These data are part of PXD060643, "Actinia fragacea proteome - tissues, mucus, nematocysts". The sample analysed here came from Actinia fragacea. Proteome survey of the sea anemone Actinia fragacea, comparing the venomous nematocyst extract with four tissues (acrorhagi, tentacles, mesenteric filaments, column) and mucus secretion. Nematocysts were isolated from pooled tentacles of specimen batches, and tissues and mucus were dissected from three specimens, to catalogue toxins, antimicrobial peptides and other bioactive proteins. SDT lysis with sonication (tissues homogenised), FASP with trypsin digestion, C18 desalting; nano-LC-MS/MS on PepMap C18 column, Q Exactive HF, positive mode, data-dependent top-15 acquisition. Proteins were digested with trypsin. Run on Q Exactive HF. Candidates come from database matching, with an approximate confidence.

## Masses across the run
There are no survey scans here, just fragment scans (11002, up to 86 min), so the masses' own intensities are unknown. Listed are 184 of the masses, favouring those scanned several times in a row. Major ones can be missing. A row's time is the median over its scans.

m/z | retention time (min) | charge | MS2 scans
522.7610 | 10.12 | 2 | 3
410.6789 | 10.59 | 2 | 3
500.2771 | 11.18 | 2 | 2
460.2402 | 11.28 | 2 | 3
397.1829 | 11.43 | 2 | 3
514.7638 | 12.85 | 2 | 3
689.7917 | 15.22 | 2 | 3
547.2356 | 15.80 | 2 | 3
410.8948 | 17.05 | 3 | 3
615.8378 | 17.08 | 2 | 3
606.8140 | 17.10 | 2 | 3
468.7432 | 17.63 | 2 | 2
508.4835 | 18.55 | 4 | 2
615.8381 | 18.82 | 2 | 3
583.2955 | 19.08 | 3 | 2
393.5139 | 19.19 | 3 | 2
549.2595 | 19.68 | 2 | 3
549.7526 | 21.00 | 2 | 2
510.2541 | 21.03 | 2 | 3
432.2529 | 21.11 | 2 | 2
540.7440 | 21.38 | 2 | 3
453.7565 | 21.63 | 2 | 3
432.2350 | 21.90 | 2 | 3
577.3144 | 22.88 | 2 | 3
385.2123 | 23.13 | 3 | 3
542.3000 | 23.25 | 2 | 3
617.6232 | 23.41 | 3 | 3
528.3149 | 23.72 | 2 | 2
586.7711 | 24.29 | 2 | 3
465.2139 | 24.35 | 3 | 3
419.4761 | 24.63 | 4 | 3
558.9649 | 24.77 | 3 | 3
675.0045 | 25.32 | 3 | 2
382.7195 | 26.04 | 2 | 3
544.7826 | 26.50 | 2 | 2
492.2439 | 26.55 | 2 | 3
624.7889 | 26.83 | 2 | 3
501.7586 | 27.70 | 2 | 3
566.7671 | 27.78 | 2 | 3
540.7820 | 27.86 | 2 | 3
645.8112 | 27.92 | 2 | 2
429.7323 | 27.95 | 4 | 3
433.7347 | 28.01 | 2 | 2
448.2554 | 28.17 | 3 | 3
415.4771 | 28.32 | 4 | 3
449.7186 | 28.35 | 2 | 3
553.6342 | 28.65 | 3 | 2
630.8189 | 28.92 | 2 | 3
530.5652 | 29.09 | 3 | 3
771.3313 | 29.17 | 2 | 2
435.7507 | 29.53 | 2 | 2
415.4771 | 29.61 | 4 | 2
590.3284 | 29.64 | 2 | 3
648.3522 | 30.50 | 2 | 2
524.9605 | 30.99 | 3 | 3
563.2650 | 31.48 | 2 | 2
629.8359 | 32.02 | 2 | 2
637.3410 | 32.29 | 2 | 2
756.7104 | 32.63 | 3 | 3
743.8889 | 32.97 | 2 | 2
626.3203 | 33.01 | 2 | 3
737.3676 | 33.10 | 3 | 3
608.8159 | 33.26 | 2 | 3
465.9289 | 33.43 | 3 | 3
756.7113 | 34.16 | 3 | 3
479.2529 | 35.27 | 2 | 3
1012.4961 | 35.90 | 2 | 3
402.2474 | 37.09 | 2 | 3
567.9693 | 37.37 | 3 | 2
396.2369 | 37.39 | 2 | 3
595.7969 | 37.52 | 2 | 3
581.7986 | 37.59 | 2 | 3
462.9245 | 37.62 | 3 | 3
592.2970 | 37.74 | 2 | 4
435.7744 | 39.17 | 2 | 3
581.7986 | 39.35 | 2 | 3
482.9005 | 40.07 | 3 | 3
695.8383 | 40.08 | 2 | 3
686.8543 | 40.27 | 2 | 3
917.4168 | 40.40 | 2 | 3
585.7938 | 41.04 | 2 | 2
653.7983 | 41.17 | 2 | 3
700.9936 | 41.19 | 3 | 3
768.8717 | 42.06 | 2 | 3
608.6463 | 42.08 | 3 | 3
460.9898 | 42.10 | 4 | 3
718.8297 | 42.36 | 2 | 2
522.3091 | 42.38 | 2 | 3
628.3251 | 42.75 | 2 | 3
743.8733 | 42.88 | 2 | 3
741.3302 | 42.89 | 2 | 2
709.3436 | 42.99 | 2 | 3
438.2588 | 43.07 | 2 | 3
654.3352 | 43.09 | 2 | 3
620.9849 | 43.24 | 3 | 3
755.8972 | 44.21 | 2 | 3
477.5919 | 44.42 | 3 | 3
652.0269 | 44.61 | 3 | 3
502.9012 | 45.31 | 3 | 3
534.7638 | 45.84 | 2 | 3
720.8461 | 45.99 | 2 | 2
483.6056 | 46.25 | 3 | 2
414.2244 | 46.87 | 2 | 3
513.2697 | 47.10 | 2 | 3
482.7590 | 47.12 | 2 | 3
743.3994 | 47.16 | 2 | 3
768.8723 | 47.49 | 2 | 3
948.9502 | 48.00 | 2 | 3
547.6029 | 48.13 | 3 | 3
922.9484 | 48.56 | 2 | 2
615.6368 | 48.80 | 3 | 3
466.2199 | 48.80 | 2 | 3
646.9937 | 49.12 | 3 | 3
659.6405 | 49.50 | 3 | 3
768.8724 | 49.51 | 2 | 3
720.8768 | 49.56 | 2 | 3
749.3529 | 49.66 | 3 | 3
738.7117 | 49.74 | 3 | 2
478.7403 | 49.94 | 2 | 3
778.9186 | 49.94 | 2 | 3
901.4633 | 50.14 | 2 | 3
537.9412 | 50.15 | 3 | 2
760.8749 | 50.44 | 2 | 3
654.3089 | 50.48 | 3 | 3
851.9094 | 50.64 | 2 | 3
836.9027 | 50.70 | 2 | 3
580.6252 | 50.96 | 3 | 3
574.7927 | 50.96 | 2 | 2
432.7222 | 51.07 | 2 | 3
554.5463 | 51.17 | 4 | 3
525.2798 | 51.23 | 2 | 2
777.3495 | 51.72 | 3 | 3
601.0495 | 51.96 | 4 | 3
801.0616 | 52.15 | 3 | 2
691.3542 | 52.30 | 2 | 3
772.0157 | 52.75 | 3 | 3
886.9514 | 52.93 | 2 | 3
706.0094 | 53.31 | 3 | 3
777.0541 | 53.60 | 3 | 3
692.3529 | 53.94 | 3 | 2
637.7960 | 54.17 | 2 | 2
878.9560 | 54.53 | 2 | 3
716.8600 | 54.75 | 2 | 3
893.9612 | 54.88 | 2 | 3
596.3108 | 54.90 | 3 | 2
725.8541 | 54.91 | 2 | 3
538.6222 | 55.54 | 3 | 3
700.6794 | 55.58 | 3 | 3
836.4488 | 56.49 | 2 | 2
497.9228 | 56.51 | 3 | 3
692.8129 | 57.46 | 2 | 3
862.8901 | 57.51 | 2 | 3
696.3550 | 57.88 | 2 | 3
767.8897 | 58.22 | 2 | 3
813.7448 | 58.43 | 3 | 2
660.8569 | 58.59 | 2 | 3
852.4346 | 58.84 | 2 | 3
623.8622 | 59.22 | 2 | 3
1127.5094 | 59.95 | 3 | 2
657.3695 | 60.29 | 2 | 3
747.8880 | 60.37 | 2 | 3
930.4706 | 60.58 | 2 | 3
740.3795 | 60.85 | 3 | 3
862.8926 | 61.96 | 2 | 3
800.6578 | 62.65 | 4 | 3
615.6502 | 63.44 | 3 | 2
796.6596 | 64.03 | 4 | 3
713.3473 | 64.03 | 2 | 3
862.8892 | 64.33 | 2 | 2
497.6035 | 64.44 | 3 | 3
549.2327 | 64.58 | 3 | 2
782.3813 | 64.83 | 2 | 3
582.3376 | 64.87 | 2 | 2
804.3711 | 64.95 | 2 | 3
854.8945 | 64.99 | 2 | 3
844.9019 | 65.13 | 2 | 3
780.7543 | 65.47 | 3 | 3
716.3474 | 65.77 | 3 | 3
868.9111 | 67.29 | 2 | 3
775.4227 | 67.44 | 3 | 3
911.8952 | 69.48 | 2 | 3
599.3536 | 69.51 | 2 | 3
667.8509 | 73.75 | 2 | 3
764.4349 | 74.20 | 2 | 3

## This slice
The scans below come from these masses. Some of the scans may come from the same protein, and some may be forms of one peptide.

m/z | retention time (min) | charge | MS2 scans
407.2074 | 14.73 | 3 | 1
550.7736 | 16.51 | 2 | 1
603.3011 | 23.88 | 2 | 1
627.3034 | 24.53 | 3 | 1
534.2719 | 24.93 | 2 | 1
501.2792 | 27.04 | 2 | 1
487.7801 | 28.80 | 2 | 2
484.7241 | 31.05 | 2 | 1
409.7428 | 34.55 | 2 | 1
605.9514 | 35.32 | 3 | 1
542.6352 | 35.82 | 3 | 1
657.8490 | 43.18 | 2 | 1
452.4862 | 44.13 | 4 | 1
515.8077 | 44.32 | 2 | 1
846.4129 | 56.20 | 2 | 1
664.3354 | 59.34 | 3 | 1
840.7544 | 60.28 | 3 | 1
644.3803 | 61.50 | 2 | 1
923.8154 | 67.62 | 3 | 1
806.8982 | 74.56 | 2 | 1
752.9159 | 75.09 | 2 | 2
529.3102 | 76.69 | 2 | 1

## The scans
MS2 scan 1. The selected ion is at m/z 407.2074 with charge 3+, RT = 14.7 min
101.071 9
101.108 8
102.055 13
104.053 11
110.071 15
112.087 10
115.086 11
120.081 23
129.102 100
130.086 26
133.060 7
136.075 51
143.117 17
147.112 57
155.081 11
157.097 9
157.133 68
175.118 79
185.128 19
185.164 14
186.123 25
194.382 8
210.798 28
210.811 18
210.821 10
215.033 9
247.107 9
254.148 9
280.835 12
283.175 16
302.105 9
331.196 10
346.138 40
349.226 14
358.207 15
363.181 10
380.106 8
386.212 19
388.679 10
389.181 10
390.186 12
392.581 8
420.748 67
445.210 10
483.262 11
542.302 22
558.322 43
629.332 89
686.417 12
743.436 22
Candidate: no reliable match

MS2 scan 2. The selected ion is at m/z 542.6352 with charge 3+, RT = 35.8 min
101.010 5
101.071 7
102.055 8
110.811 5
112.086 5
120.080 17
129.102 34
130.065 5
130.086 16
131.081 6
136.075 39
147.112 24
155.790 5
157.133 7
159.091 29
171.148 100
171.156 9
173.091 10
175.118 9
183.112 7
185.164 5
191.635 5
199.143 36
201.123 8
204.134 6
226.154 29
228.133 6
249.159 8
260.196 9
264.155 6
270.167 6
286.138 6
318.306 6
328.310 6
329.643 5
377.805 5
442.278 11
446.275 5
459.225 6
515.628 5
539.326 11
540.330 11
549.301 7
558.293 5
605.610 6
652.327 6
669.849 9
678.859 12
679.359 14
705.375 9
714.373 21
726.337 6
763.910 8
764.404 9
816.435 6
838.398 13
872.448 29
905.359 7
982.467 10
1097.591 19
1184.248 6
Candidate: VVATGTPKPEAEWLK
Estimated probability: 99%
Not ruled out: none
Protein: Titin-like isoform X3 (LOC116288075, A0A6P8HDK5, Actinia tenebrosa)
Annotation:
102.055,imm(E)
129.102,y1-H2O
130.086,y1-NH3
147.112,y1
159.091,imm(W)
171.148,a2
173.091,int. AT
199.143,b2
226.154,int. PK
260.196,y2
446.275,y3
549.301,y9(2+)
558.293,y4-NH3
652.327,int. PKPEAE
669.849,y12-H2O(2+)
678.859,y12(2+)
679.359,y12(2+) M+1
705.375,y13-H2O(2+)
714.373,y13(2+)
763.910,y14(2+)
872.448,y7
1097.591,y9

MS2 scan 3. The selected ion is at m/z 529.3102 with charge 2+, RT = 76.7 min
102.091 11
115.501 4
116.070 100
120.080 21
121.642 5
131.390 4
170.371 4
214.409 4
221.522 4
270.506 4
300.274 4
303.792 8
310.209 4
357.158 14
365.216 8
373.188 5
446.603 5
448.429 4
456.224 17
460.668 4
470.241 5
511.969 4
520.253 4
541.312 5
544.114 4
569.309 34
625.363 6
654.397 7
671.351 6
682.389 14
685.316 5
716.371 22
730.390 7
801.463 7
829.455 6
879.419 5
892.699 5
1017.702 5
Candidate: IPVC(cam)VLFLP
Estimated probability: 99%
Not ruled out: none
Protein: Uncharacterized protein LOC116300486 (LOC116300486, A0A6P8IAN3, Actinia tenebrosa)
Annotation:
116.070,y1
120.080,imm(F)
310.209,b3
357.158,int. PVC(cam)
373.188,int. C(cam)VL
456.224,int. PVC(cam)V
470.241,b4
520.253,int. C(cam)VLF
541.312,a5
569.309,b5
654.397,a6
682.389,b6
716.371,int. PVC(cam)VLF
801.463,a7
829.455,b7

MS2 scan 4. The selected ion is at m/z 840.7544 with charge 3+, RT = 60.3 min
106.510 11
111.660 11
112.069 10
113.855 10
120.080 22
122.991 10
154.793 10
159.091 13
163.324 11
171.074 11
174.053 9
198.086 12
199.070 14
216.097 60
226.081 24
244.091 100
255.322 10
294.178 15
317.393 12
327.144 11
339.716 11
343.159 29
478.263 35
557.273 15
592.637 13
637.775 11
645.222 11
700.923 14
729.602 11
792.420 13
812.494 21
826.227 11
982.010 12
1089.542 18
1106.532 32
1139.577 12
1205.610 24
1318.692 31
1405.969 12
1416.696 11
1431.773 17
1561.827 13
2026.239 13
Candidate: NEVGSATTEAELLVNEAGEKPSFK
Estimated probability: 90%
Not ruled out: none
Protein: Titin-like isoform X3 (LOC116288075, A0A6P8HDK5, Actinia tenebrosa)
Annotation:
120.080,imm(F)
216.097,a2
226.081,b2-H2O
244.091,b2
294.178,y2
343.159,b3
478.263,y4
792.420,y7
1089.542,y21(2+)
1106.532,y10
1205.610,y11
1318.692,y12
1431.773,y13

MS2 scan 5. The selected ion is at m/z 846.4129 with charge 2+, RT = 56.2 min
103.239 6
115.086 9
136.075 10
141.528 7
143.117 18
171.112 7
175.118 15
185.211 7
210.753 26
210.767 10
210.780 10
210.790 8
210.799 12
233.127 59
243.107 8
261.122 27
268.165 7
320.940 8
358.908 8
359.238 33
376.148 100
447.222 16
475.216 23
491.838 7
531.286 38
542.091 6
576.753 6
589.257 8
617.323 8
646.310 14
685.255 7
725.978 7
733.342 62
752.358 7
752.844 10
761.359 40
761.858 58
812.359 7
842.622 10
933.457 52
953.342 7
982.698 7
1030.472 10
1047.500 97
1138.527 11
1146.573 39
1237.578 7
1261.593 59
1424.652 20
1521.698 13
Candidate: GLPYDVNSLSDGDLAR
Estimated probability: 99%
Not ruled out: none
Protein: Lamina-associated polypeptide 2-like isoform X1 (LOC116301086, A0A6P8IGT1, Actinia tenebrosa)
Annotation:
136.075,imm(Y)
143.117,a2
171.112,b2
175.118,y1
233.127,int. PY-CO
261.122,int. PY
268.165,b3
359.238,y3
376.148,int. PYD
475.216,int. PYDV
531.286,y5
589.257,int. PYDVN
646.310,y6
733.342,y7
752.358,y14-H2O(2+)
752.844,y14-NH3(2+)
761.359,y14(2+)
761.858,y14(2+) M+1
933.457,y9
1030.472,y10-NH3
1047.500,y10
1146.573,y11
1261.593,y12
1424.652,y13
1521.698,y14

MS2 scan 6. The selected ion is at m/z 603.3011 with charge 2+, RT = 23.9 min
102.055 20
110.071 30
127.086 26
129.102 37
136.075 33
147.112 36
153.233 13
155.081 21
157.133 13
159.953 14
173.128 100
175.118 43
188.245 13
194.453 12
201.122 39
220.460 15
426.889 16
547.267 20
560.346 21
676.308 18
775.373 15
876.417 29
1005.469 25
Candidate: SIETVEGEDVK
Estimated probability: 95%
Not ruled out: none
Protein: Titin-like isoform X3 (LOC116288075, A0A6P8HDK5, Actinia tenebrosa)
Annotation:
102.055,imm(E)
129.102,y1-H2O
147.112,y1
173.128,a2
201.122,b2
547.267,y5
676.308,y6
775.373,y7
876.417,y8
1005.469,y9

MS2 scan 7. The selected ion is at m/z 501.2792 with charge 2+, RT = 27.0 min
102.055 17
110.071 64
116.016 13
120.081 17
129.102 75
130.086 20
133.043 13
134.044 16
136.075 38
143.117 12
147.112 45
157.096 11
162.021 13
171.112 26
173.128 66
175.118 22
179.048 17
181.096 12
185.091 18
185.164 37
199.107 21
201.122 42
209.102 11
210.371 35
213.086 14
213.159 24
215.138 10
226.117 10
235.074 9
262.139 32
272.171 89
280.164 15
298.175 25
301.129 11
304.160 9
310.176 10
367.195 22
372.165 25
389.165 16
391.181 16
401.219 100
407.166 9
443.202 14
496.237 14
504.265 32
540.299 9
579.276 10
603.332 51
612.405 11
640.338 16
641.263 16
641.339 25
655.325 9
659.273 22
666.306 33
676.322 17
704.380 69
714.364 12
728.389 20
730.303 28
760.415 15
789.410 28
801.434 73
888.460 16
Candidate: ISPTVIEDK
Estimated probability: 99%
Not ruled out: none
Protein: Titin-like isoform X3 (LOC116288075, A0A6P8HDK5, Actinia tenebrosa)
Annotation:
102.055,imm(E)
129.102,y1-H2O
130.086,y1-NH3
147.112,y1
173.128,a2
201.122,b2
262.139,y2
280.164,b3-H2O
298.175,b3
391.181,y3
401.219,y7(2+)
504.265,y4
540.299,int. PTVIE
603.332,y5
655.325,int. PTVIED
704.380,y6
801.434,y7
888.460,y8

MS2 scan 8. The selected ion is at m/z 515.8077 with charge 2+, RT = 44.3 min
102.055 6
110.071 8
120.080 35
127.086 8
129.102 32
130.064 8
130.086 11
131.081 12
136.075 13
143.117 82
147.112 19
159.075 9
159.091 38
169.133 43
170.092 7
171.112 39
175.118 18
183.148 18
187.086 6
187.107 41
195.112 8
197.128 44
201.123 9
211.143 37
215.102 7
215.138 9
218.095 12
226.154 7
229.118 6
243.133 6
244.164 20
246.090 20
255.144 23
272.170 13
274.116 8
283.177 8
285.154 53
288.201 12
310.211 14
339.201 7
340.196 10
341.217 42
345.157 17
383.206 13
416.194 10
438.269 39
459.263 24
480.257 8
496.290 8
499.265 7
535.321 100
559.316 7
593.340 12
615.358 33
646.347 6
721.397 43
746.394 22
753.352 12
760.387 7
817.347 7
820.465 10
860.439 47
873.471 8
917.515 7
Candidate: LPVWPPPPK
Estimated probability: 99%
Not ruled out: none
Protein: Titin-like isoform X3 (LOC116288075, A0A6P8HDK5, Actinia tenebrosa)
Annotation:
129.102,y1-H2O
130.086,y1-NH3
147.112,y1
159.091,imm(W)
183.148,a2
211.143,b2
226.154,y2-H2O
244.164,y2
310.211,b3
341.217,y3
383.206,int. PVW
438.269,y4
459.263,y8(2+)
480.257,int. PVWP
496.290,b4
535.321,y5
593.340,b5
721.397,y6
820.465,y7
917.515,y8

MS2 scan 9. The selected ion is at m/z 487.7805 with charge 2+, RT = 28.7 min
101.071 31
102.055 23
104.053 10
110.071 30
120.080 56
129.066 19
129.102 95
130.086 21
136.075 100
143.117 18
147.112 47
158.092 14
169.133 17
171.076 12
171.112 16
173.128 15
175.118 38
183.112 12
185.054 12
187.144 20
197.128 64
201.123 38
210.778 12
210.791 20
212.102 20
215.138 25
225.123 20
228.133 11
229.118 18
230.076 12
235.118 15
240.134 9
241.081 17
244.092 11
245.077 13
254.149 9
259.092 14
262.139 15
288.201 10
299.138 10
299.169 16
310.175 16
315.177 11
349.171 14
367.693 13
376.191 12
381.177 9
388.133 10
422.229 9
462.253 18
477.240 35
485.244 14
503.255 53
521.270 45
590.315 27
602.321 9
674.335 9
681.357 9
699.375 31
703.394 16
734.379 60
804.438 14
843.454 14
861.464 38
Candidate: IGTLQISDK
Estimated probability: 99%
Not ruled out: none
Protein: Protein CDV3 homolog (LOC116291778, A0A6P8HQD0, Actinia tenebrosa)
Annotation:
101.071,imm(Q)
129.102,y1-H2O
130.086,y1-NH3
143.117,a2
147.112,y1
171.112,b2
254.149,b3-H2O
262.139,y2
349.171,y3
422.229,y8-H2O(2+)
462.253,y4
590.315,y5
703.394,y6
804.438,y7
843.454,y8-H2O
861.464,y8

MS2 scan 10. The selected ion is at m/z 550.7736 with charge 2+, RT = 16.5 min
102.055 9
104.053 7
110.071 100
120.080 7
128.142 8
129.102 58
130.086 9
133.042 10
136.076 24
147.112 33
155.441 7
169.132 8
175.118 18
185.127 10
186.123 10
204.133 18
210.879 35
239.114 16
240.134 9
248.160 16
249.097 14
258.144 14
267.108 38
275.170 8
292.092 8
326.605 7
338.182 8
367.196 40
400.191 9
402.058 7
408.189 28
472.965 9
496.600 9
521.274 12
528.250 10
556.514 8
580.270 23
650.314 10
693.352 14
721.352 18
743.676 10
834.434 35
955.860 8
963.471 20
Candidate: HELAEIC(cam)TK
Estimated probability: 99%
Not ruled out: none
Protein: N-acetylgalactosamine kinase-like (LOC116295842, A0A6P8HWA6, Actinia tenebrosa)
Annotation:
102.055,imm(E)
110.071,imm(H)
129.102,y1-H2O
130.086,y1-NH3
133.042,imm(C(cam))
147.112,y1
185.127,int. LA
239.114,a2
248.160,y2
249.097,b2-H2O
267.108,b2
408.189,y3
521.274,y4
580.270,b5
650.314,y5
693.352,b6
721.352,y6
834.434,y7
963.471,y8

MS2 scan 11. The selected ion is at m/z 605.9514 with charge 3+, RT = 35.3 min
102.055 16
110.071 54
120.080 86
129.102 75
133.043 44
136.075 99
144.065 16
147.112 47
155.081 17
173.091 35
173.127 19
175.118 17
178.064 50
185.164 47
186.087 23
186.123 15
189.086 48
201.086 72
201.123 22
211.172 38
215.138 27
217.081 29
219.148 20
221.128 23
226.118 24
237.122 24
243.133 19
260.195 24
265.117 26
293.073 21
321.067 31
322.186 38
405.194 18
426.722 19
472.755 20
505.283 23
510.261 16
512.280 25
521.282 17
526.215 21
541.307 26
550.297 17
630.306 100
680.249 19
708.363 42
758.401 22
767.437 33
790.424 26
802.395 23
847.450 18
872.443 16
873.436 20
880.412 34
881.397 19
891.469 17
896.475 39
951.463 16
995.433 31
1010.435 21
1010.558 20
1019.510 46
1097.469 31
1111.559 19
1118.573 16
Candidate: C(cam)C(cam)LTYVFNKPQEEK
Estimated probability: 99%
Not ruled out: none
Protein: Ubiquitin-ribosomal protein eS31 fusion protein (LOC116302103, A0A6P8IJS6, Actinia tenebrosa)
Annotation:
102.055,imm(E)
120.080,imm(F)
129.102,y1-H2O
133.043,a1
136.075,imm(Y)
147.112,y1
293.073,a2
321.067,b2
405.194,y3
510.261,y8(2+)
630.306,y5
680.249,b5-H2O
758.401,y6
872.443,y7
1019.510,y8
1118.573,y9

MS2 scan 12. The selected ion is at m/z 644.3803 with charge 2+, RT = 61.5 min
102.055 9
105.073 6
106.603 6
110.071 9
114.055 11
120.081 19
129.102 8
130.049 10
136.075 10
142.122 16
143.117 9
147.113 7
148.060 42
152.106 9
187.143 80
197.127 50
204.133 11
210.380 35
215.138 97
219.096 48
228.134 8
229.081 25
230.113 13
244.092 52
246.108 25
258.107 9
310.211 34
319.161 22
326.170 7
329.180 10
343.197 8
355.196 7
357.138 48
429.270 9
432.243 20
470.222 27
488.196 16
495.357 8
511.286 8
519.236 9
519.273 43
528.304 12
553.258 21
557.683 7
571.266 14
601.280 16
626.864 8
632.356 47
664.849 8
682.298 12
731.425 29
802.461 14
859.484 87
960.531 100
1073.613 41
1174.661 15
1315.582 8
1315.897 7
Candidate: LTLTGAVLSLDGK
Estimated probability: 99%
Not ruled out: none
Protein: hydroxymethylbilane synthase (LOC116295972, A0A6P8HTS0, Actinia tenebrosa)
Annotation:
129.102,y1-H2O
147.113,y1
187.143,a2
197.127,b2-H2O
204.133,y2
215.138,b2
228.134,int. GAV
230.113,int. TGA
310.211,b3-H2O
319.161,y3
329.180,int. TGAV
343.197,int. LTGA
429.270,b4
432.243,y4
519.273,y5
528.304,y11-H2O(2+)
632.356,y6
731.425,y7
802.461,y8
859.484,y9
960.531,y10
1073.613,y11
1174.661,y12

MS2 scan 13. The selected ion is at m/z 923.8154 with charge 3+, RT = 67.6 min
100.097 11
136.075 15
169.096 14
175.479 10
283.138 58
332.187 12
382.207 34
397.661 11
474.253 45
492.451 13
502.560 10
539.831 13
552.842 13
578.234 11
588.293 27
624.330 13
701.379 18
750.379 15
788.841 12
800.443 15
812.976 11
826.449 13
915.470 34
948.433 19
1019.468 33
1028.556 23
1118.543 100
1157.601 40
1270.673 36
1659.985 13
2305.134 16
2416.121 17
Candidate: KQNLDDAYAVPANVLEIDVINPETK
Estimated probability: 90%
Not ruled out: none
Protein: Sorting nexin-3 (LOC116286972, A0A6P8GYY9, Actinia tenebrosa)
Annotation:
136.075,imm(Y)
169.096,int. PA
283.138,int. PAN
382.207,int. VPAN
474.253,y4
588.293,y5
624.330,int. PANVLE
701.379,y6
750.379,b14(2+)
800.443,y7
826.449,y15(2+)
915.470,y8
948.433,b8
1019.468,b9
1028.556,y9
1118.543,b10
1157.601,y10
1270.673,y11

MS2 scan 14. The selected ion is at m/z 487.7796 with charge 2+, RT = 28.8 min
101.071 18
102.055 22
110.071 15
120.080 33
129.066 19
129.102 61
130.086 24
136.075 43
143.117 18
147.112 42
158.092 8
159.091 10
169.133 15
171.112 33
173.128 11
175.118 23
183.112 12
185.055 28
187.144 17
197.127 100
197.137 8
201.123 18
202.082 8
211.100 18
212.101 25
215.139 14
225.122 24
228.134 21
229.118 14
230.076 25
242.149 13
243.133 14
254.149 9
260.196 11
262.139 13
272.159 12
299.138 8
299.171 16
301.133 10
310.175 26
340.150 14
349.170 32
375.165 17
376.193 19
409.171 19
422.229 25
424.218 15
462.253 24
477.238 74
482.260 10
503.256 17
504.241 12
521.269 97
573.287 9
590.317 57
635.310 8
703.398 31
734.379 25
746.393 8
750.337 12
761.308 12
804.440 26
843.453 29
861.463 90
The same precursor as scan 9 and at about the same time. Recurring here: scan 9's y1, y2, y3, y4, y5, y6, y7 and y8.
Candidate: IGTLQISDK
Estimated probability: 99%
Not ruled out: none
Protein: Protein CDV3 homolog (LOC116291778, A0A6P8HQD0, Actinia tenebrosa)
Annotation:
101.071,imm(Q)
129.102,y1-H2O
130.086,y1-NH3
143.117,a2
147.112,y1
171.112,b2
254.149,b3-H2O
262.139,y2
272.159,b3
349.170,y3
422.229,y8-H2O(2+)
462.253,y4
573.287,y5-NH3
590.317,y5
703.398,y6
804.440,y7
843.453,y8-H2O
861.463,y8

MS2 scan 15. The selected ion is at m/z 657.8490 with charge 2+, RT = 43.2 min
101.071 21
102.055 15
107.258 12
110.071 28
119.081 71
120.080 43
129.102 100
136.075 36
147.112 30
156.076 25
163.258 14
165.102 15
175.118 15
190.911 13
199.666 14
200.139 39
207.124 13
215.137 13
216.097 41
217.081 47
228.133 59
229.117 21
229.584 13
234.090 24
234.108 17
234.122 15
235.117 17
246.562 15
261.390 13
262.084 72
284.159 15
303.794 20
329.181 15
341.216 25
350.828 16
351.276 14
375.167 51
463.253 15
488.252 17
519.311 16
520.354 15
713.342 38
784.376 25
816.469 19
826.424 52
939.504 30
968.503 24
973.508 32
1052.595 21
Candidate: none found

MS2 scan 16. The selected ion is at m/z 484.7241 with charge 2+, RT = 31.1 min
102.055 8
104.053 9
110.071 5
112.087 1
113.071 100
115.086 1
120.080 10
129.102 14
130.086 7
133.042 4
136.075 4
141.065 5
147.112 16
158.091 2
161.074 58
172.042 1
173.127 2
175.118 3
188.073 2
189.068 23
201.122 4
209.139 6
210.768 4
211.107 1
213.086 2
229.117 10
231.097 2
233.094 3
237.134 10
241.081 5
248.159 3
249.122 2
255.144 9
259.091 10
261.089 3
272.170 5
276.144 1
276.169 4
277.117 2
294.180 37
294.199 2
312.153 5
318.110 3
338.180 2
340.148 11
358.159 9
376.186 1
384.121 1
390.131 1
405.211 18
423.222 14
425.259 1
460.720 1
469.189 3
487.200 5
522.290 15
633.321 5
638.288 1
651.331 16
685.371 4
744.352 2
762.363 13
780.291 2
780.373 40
Candidate: GMEEVEFK
Estimated probability: 99%
Not ruled out: none
Protein: a variant or close relative of Titin-like isoform X3 (LOC116288075, A0A6P8HDK5, Actinia tenebrosa)
Annotation:
102.055,imm(E)
104.053,imm(M)
120.080,imm(F)
129.102,y1-H2O
130.086,y1-NH3
147.112,y1
161.074,a2
189.068,b2
201.122,int. EV-CO
211.107,int. EV-H2O
229.117,int. EV
231.097,int. EE-CO
233.094,int. ME-CO
241.081,int. EE-H2O
249.122,int. EF-CO
259.091,int. EE
261.089,int. ME
276.169,y2-H2O
277.117,int. EF
294.180,y2
318.110,b3
340.148,int. EEV-H2O
358.159,int. EEV
376.186,int. VEF
390.131,int. MEE
405.211,y3-H2O
423.222,y3
487.200,int. EEVE
522.290,y4
633.321,y5-H2O
651.331,y5
762.363,y6-H2O
780.373,y6

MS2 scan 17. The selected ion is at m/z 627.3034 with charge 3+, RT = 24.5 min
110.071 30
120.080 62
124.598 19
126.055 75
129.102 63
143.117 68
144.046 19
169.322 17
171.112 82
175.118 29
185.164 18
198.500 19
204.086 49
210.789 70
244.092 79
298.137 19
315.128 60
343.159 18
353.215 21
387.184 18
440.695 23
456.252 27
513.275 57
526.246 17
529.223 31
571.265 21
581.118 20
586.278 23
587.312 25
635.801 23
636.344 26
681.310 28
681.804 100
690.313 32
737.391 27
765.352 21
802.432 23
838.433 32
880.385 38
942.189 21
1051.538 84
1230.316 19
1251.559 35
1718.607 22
Candidate: VATDLQGGASVDDHGPSPR as its M+1 isotope
Estimated probability: 99%
Not ruled out: none
Protein: Arfaptin-2-like isoform X1 (LOC116286661, A0A6P8H8K2, Actinia tenebrosa)
Annotation:
110.071,imm(H)
143.117,a2
171.112,b2
175.118,y1
387.184,b4
440.695,y8(2+)
456.252,y4
513.275,y5
681.310,y14-H2O(2+)
681.804,y14-NH3(2+)
690.313,y14(2+)
765.352,y7
880.385,y8
1251.559,y13

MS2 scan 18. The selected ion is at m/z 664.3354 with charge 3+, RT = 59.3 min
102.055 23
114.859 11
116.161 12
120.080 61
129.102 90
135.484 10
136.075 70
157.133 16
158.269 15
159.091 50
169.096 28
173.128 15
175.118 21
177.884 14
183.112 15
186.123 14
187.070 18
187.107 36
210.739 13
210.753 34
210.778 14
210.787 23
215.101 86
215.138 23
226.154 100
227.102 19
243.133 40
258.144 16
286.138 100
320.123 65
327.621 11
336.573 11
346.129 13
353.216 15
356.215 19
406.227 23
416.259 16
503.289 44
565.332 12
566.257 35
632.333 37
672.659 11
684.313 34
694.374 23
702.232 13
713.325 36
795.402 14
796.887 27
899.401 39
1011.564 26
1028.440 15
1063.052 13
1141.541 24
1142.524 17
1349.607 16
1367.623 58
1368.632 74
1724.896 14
Candidate: VDALPKPEIEWFC(cam)GTTK
Estimated probability: 99%
Not ruled out: none
Protein: Titin-like isoform X3 (LOC116288075, A0A6P8HDK5, Actinia tenebrosa)
Annotation:
102.055,imm(E)
120.080,imm(F)
129.102,y1-H2O
159.091,imm(W)
187.107,a2
215.101,b2
258.144,a3
286.138,b3
406.227,y4
565.332,int. PKPEI
566.257,y5
684.313,y11(2+)
694.374,int. PKPEIE
713.325,y6
796.887,y13(2+)
899.401,y7
1028.440,y8
1349.607,y11-H2O
1367.623,y11
1368.632,y11 M+1

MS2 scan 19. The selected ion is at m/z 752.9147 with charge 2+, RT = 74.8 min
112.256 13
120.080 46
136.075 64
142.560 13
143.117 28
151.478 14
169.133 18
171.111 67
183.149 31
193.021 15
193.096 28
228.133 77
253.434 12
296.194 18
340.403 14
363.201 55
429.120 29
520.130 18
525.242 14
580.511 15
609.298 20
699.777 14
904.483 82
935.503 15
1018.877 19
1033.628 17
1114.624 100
Candidate: VAGYPLPVVEWFK
Estimated probability: 90%
Not ruled out: none
Protein: Titin-like isoform X3 (LOC116288075, A0A6P8HDK5, Actinia tenebrosa)
Annotation:
120.080,imm(F)
136.075,imm(Y)
143.117,a2
171.111,b2
228.133,b3
296.194,int. PVV
609.298,y4
904.483,y7
1114.624,y9

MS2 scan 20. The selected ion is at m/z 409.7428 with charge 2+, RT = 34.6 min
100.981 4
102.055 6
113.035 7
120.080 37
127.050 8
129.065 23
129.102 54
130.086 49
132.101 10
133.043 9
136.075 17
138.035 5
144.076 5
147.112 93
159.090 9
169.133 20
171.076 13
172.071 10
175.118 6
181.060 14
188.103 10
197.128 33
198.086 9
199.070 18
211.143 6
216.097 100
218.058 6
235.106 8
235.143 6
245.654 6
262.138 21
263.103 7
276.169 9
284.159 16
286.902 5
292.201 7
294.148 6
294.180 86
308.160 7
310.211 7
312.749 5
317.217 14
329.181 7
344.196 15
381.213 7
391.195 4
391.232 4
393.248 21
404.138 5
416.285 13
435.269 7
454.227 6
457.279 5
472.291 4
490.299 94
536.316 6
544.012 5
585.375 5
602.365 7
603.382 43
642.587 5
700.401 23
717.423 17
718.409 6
Candidate: TNLPVFK
Estimated probability: 99%
Not ruled out: none
Protein: Sorting nexin-3 (LOC116286972, A0A6P8GYY9, Actinia tenebrosa)
Annotation:
120.080,imm(F)
129.102,y1-H2O
130.086,y1-NH3
147.112,y1
169.133,int. PV-CO
188.103,a2
197.128,int. PV
198.086,b2-H2O
199.070,b2-NH3
211.143,int. LP
216.097,b2
245.654,y4(2+)
276.169,y2-H2O
294.180,y2
310.211,int. LPV
329.181,b3
344.196,int. PVF
393.248,y3
457.279,int. LPVF
472.291,y4-H2O
490.299,y4
603.382,y5
700.401,y6-NH3
717.423,y6

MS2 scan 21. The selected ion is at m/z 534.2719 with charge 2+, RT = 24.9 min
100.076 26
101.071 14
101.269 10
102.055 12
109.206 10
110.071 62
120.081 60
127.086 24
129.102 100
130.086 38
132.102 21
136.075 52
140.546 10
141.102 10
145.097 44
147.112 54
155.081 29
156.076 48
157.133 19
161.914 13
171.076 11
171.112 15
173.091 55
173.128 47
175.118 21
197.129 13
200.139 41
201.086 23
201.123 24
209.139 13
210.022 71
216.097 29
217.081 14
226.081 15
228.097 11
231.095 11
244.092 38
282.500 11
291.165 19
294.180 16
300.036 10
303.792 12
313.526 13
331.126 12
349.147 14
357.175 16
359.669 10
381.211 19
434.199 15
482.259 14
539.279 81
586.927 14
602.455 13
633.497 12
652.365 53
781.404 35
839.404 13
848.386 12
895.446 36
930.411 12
Candidate: ATNELGTSFK
Estimated probability: 99%
Not ruled out: none
Protein: a variant or close relative of Titin-like isoform X3 (LOC116288075, A0A6P8HDK5, Actinia tenebrosa)
Annotation:
102.055,imm(E)
120.081,imm(F)
129.102,y1-H2O
130.086,y1-NH3
145.097,a2
147.112,y1
155.081,b2-H2O
173.091,b2
294.180,y2
357.175,int. NEL
381.211,y3
482.259,y4
539.279,y5
652.365,y6
781.404,y7
895.446,y8

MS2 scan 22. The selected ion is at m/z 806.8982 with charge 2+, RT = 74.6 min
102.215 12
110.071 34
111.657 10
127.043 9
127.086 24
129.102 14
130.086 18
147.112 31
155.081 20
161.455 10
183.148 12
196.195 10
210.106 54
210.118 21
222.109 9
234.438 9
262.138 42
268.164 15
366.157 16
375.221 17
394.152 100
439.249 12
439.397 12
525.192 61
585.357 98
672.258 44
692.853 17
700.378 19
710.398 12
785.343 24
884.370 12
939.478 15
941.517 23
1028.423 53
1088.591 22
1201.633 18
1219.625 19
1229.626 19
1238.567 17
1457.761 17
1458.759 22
Candidate: C(pyrocam)LHMFLQDPIIDK
Estimated probability: 70%
Not ruled out: none
Protein: Sorting nexin-3 (LOC116286972, A0A6P8GYY9, Actinia tenebrosa), if the peptide is right
Annotation:
110.071,imm(H)
129.102,y1-H2O
130.086,y1-NH3
147.112,y1
262.138,y2
366.157,a3
375.221,y3
394.152,b3
439.249,int. DPII
525.192,b4
585.357,y5
672.258,b5
700.378,y6
785.343,b6
941.517,y8
1028.423,b8
1088.591,y9
1201.633,y10-H2O
1219.625,y10
1238.567,b10

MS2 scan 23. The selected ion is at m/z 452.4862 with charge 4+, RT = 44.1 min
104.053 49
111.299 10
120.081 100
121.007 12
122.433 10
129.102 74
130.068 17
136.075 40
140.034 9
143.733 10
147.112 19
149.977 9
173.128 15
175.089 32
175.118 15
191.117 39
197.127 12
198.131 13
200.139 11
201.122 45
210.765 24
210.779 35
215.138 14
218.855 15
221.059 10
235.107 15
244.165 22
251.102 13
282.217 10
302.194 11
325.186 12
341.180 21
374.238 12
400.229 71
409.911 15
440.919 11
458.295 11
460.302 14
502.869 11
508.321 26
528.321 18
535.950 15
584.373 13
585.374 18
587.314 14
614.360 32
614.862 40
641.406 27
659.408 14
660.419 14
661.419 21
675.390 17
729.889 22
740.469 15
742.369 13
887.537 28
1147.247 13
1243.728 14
Candidate: MAFDDPDKFVLKPQR
Estimated probability: 99%
Not ruled out: none
Protein: Glutathione synthetase (LOC116300109, A0A6P8IDZ1, Actinia tenebrosa)
Annotation:
104.053,imm(M)
120.081,imm(F)
175.089,a2
175.118,y1
341.180,int. PDK
400.229,y3
409.911,y10(3+)
508.321,y8(2+)
528.321,y4
587.314,int. PDKFV
614.360,y10(2+)
614.862,y10(2+) M+1
641.406,y5
740.469,y6
887.537,y7

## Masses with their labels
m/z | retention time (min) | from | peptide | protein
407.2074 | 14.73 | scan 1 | no label | -
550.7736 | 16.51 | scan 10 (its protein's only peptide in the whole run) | HELAEIC(cam)TK | N-acetylgalactosamine kinase-like (A0A6P8HWA6) (rests on one peptide)
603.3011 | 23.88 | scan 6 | SIETVEGEDVK | Titin-like isoform X3 (A0A6P8HDK5)
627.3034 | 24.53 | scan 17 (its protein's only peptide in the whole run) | VATDLQGGASVDDHGPSPR as its M+1 isotope | Arfaptin-2-like isoform X1 (A0A6P8H8K2) (rests on one peptide)
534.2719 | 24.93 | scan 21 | ATNELGTSFK | a variant or close relative of Titin-like isoform X3 (A0A6P8HDK5)
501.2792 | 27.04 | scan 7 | ISPTVIEDK | Titin-like isoform X3 (A0A6P8HDK5)
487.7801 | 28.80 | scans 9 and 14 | IGTLQISDK | Protein CDV3 homolog (A0A6P8HQD0)
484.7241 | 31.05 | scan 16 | GMEEVEFK | a variant or close relative of Titin-like isoform X3 (A0A6P8HDK5)
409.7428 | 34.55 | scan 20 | TNLPVFK | Sorting nexin-3 (A0A6P8GYY9)
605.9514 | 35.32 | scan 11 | C(cam)C(cam)LTYVFNKPQEEK | Ubiquitin-ribosomal protein eS31 fusion protein (A0A6P8IJS6)
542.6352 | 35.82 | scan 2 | VVATGTPKPEAEWLK | Titin-like isoform X3 (A0A6P8HDK5)
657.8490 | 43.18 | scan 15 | no label | -
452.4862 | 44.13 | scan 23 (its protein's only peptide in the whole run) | MAFDDPDKFVLKPQR | Glutathione synthetase (A0A6P8IDZ1) (rests on one peptide)
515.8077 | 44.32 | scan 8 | LPVWPPPPK | Titin-like isoform X3 (A0A6P8HDK5)
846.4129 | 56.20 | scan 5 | GLPYDVNSLSDGDLAR | Lamina-associated polypeptide 2-like isoform X1 (A0A6P8IGT1)
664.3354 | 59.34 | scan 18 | VDALPKPEIEWFC(cam)GTTK | Titin-like isoform X3 (A0A6P8HDK5)
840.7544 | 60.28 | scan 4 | NEVGSATTEAELLVNEAGEKPSFK | Titin-like isoform X3 (A0A6P8HDK5)
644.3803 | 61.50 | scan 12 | LTLTGAVLSLDGK | hydroxymethylbilane synthase (A0A6P8HTS0)
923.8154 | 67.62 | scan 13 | KQNLDDAYAVPANVLEIDVINPETK | Sorting nexin-3 (A0A6P8GYY9)
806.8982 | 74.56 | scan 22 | C(pyrocam)LHMFLQDPIIDK (uncertain) | Sorting nexin-3 (A0A6P8GYY9), if the peptide is right
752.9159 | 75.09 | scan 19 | VAGYPLPVVEWFK | Titin-like isoform X3 (A0A6P8HDK5)
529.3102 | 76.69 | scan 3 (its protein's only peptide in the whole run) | IPVC(cam)VLFLP | Uncharacterized protein LOC116300486 (A0A6P8IAN3) (rests on one peptide)

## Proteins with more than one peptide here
- Scans 2, 4, 6, 7, 8, 16, 18, 19 and 21: 9 peptides of Titin-like isoform X3 (LOC116288075, A0A6P8HDK5, Actinia tenebrosa) or of its close relatives.
- Scans 13 and 20: 2 peptides of Sorting nexin-3 (LOC116286972, A0A6P8GYY9, Actinia tenebrosa). These scans cover residues 20-44 and 60-66 of its 167 residues. Scan 22 may belong here too.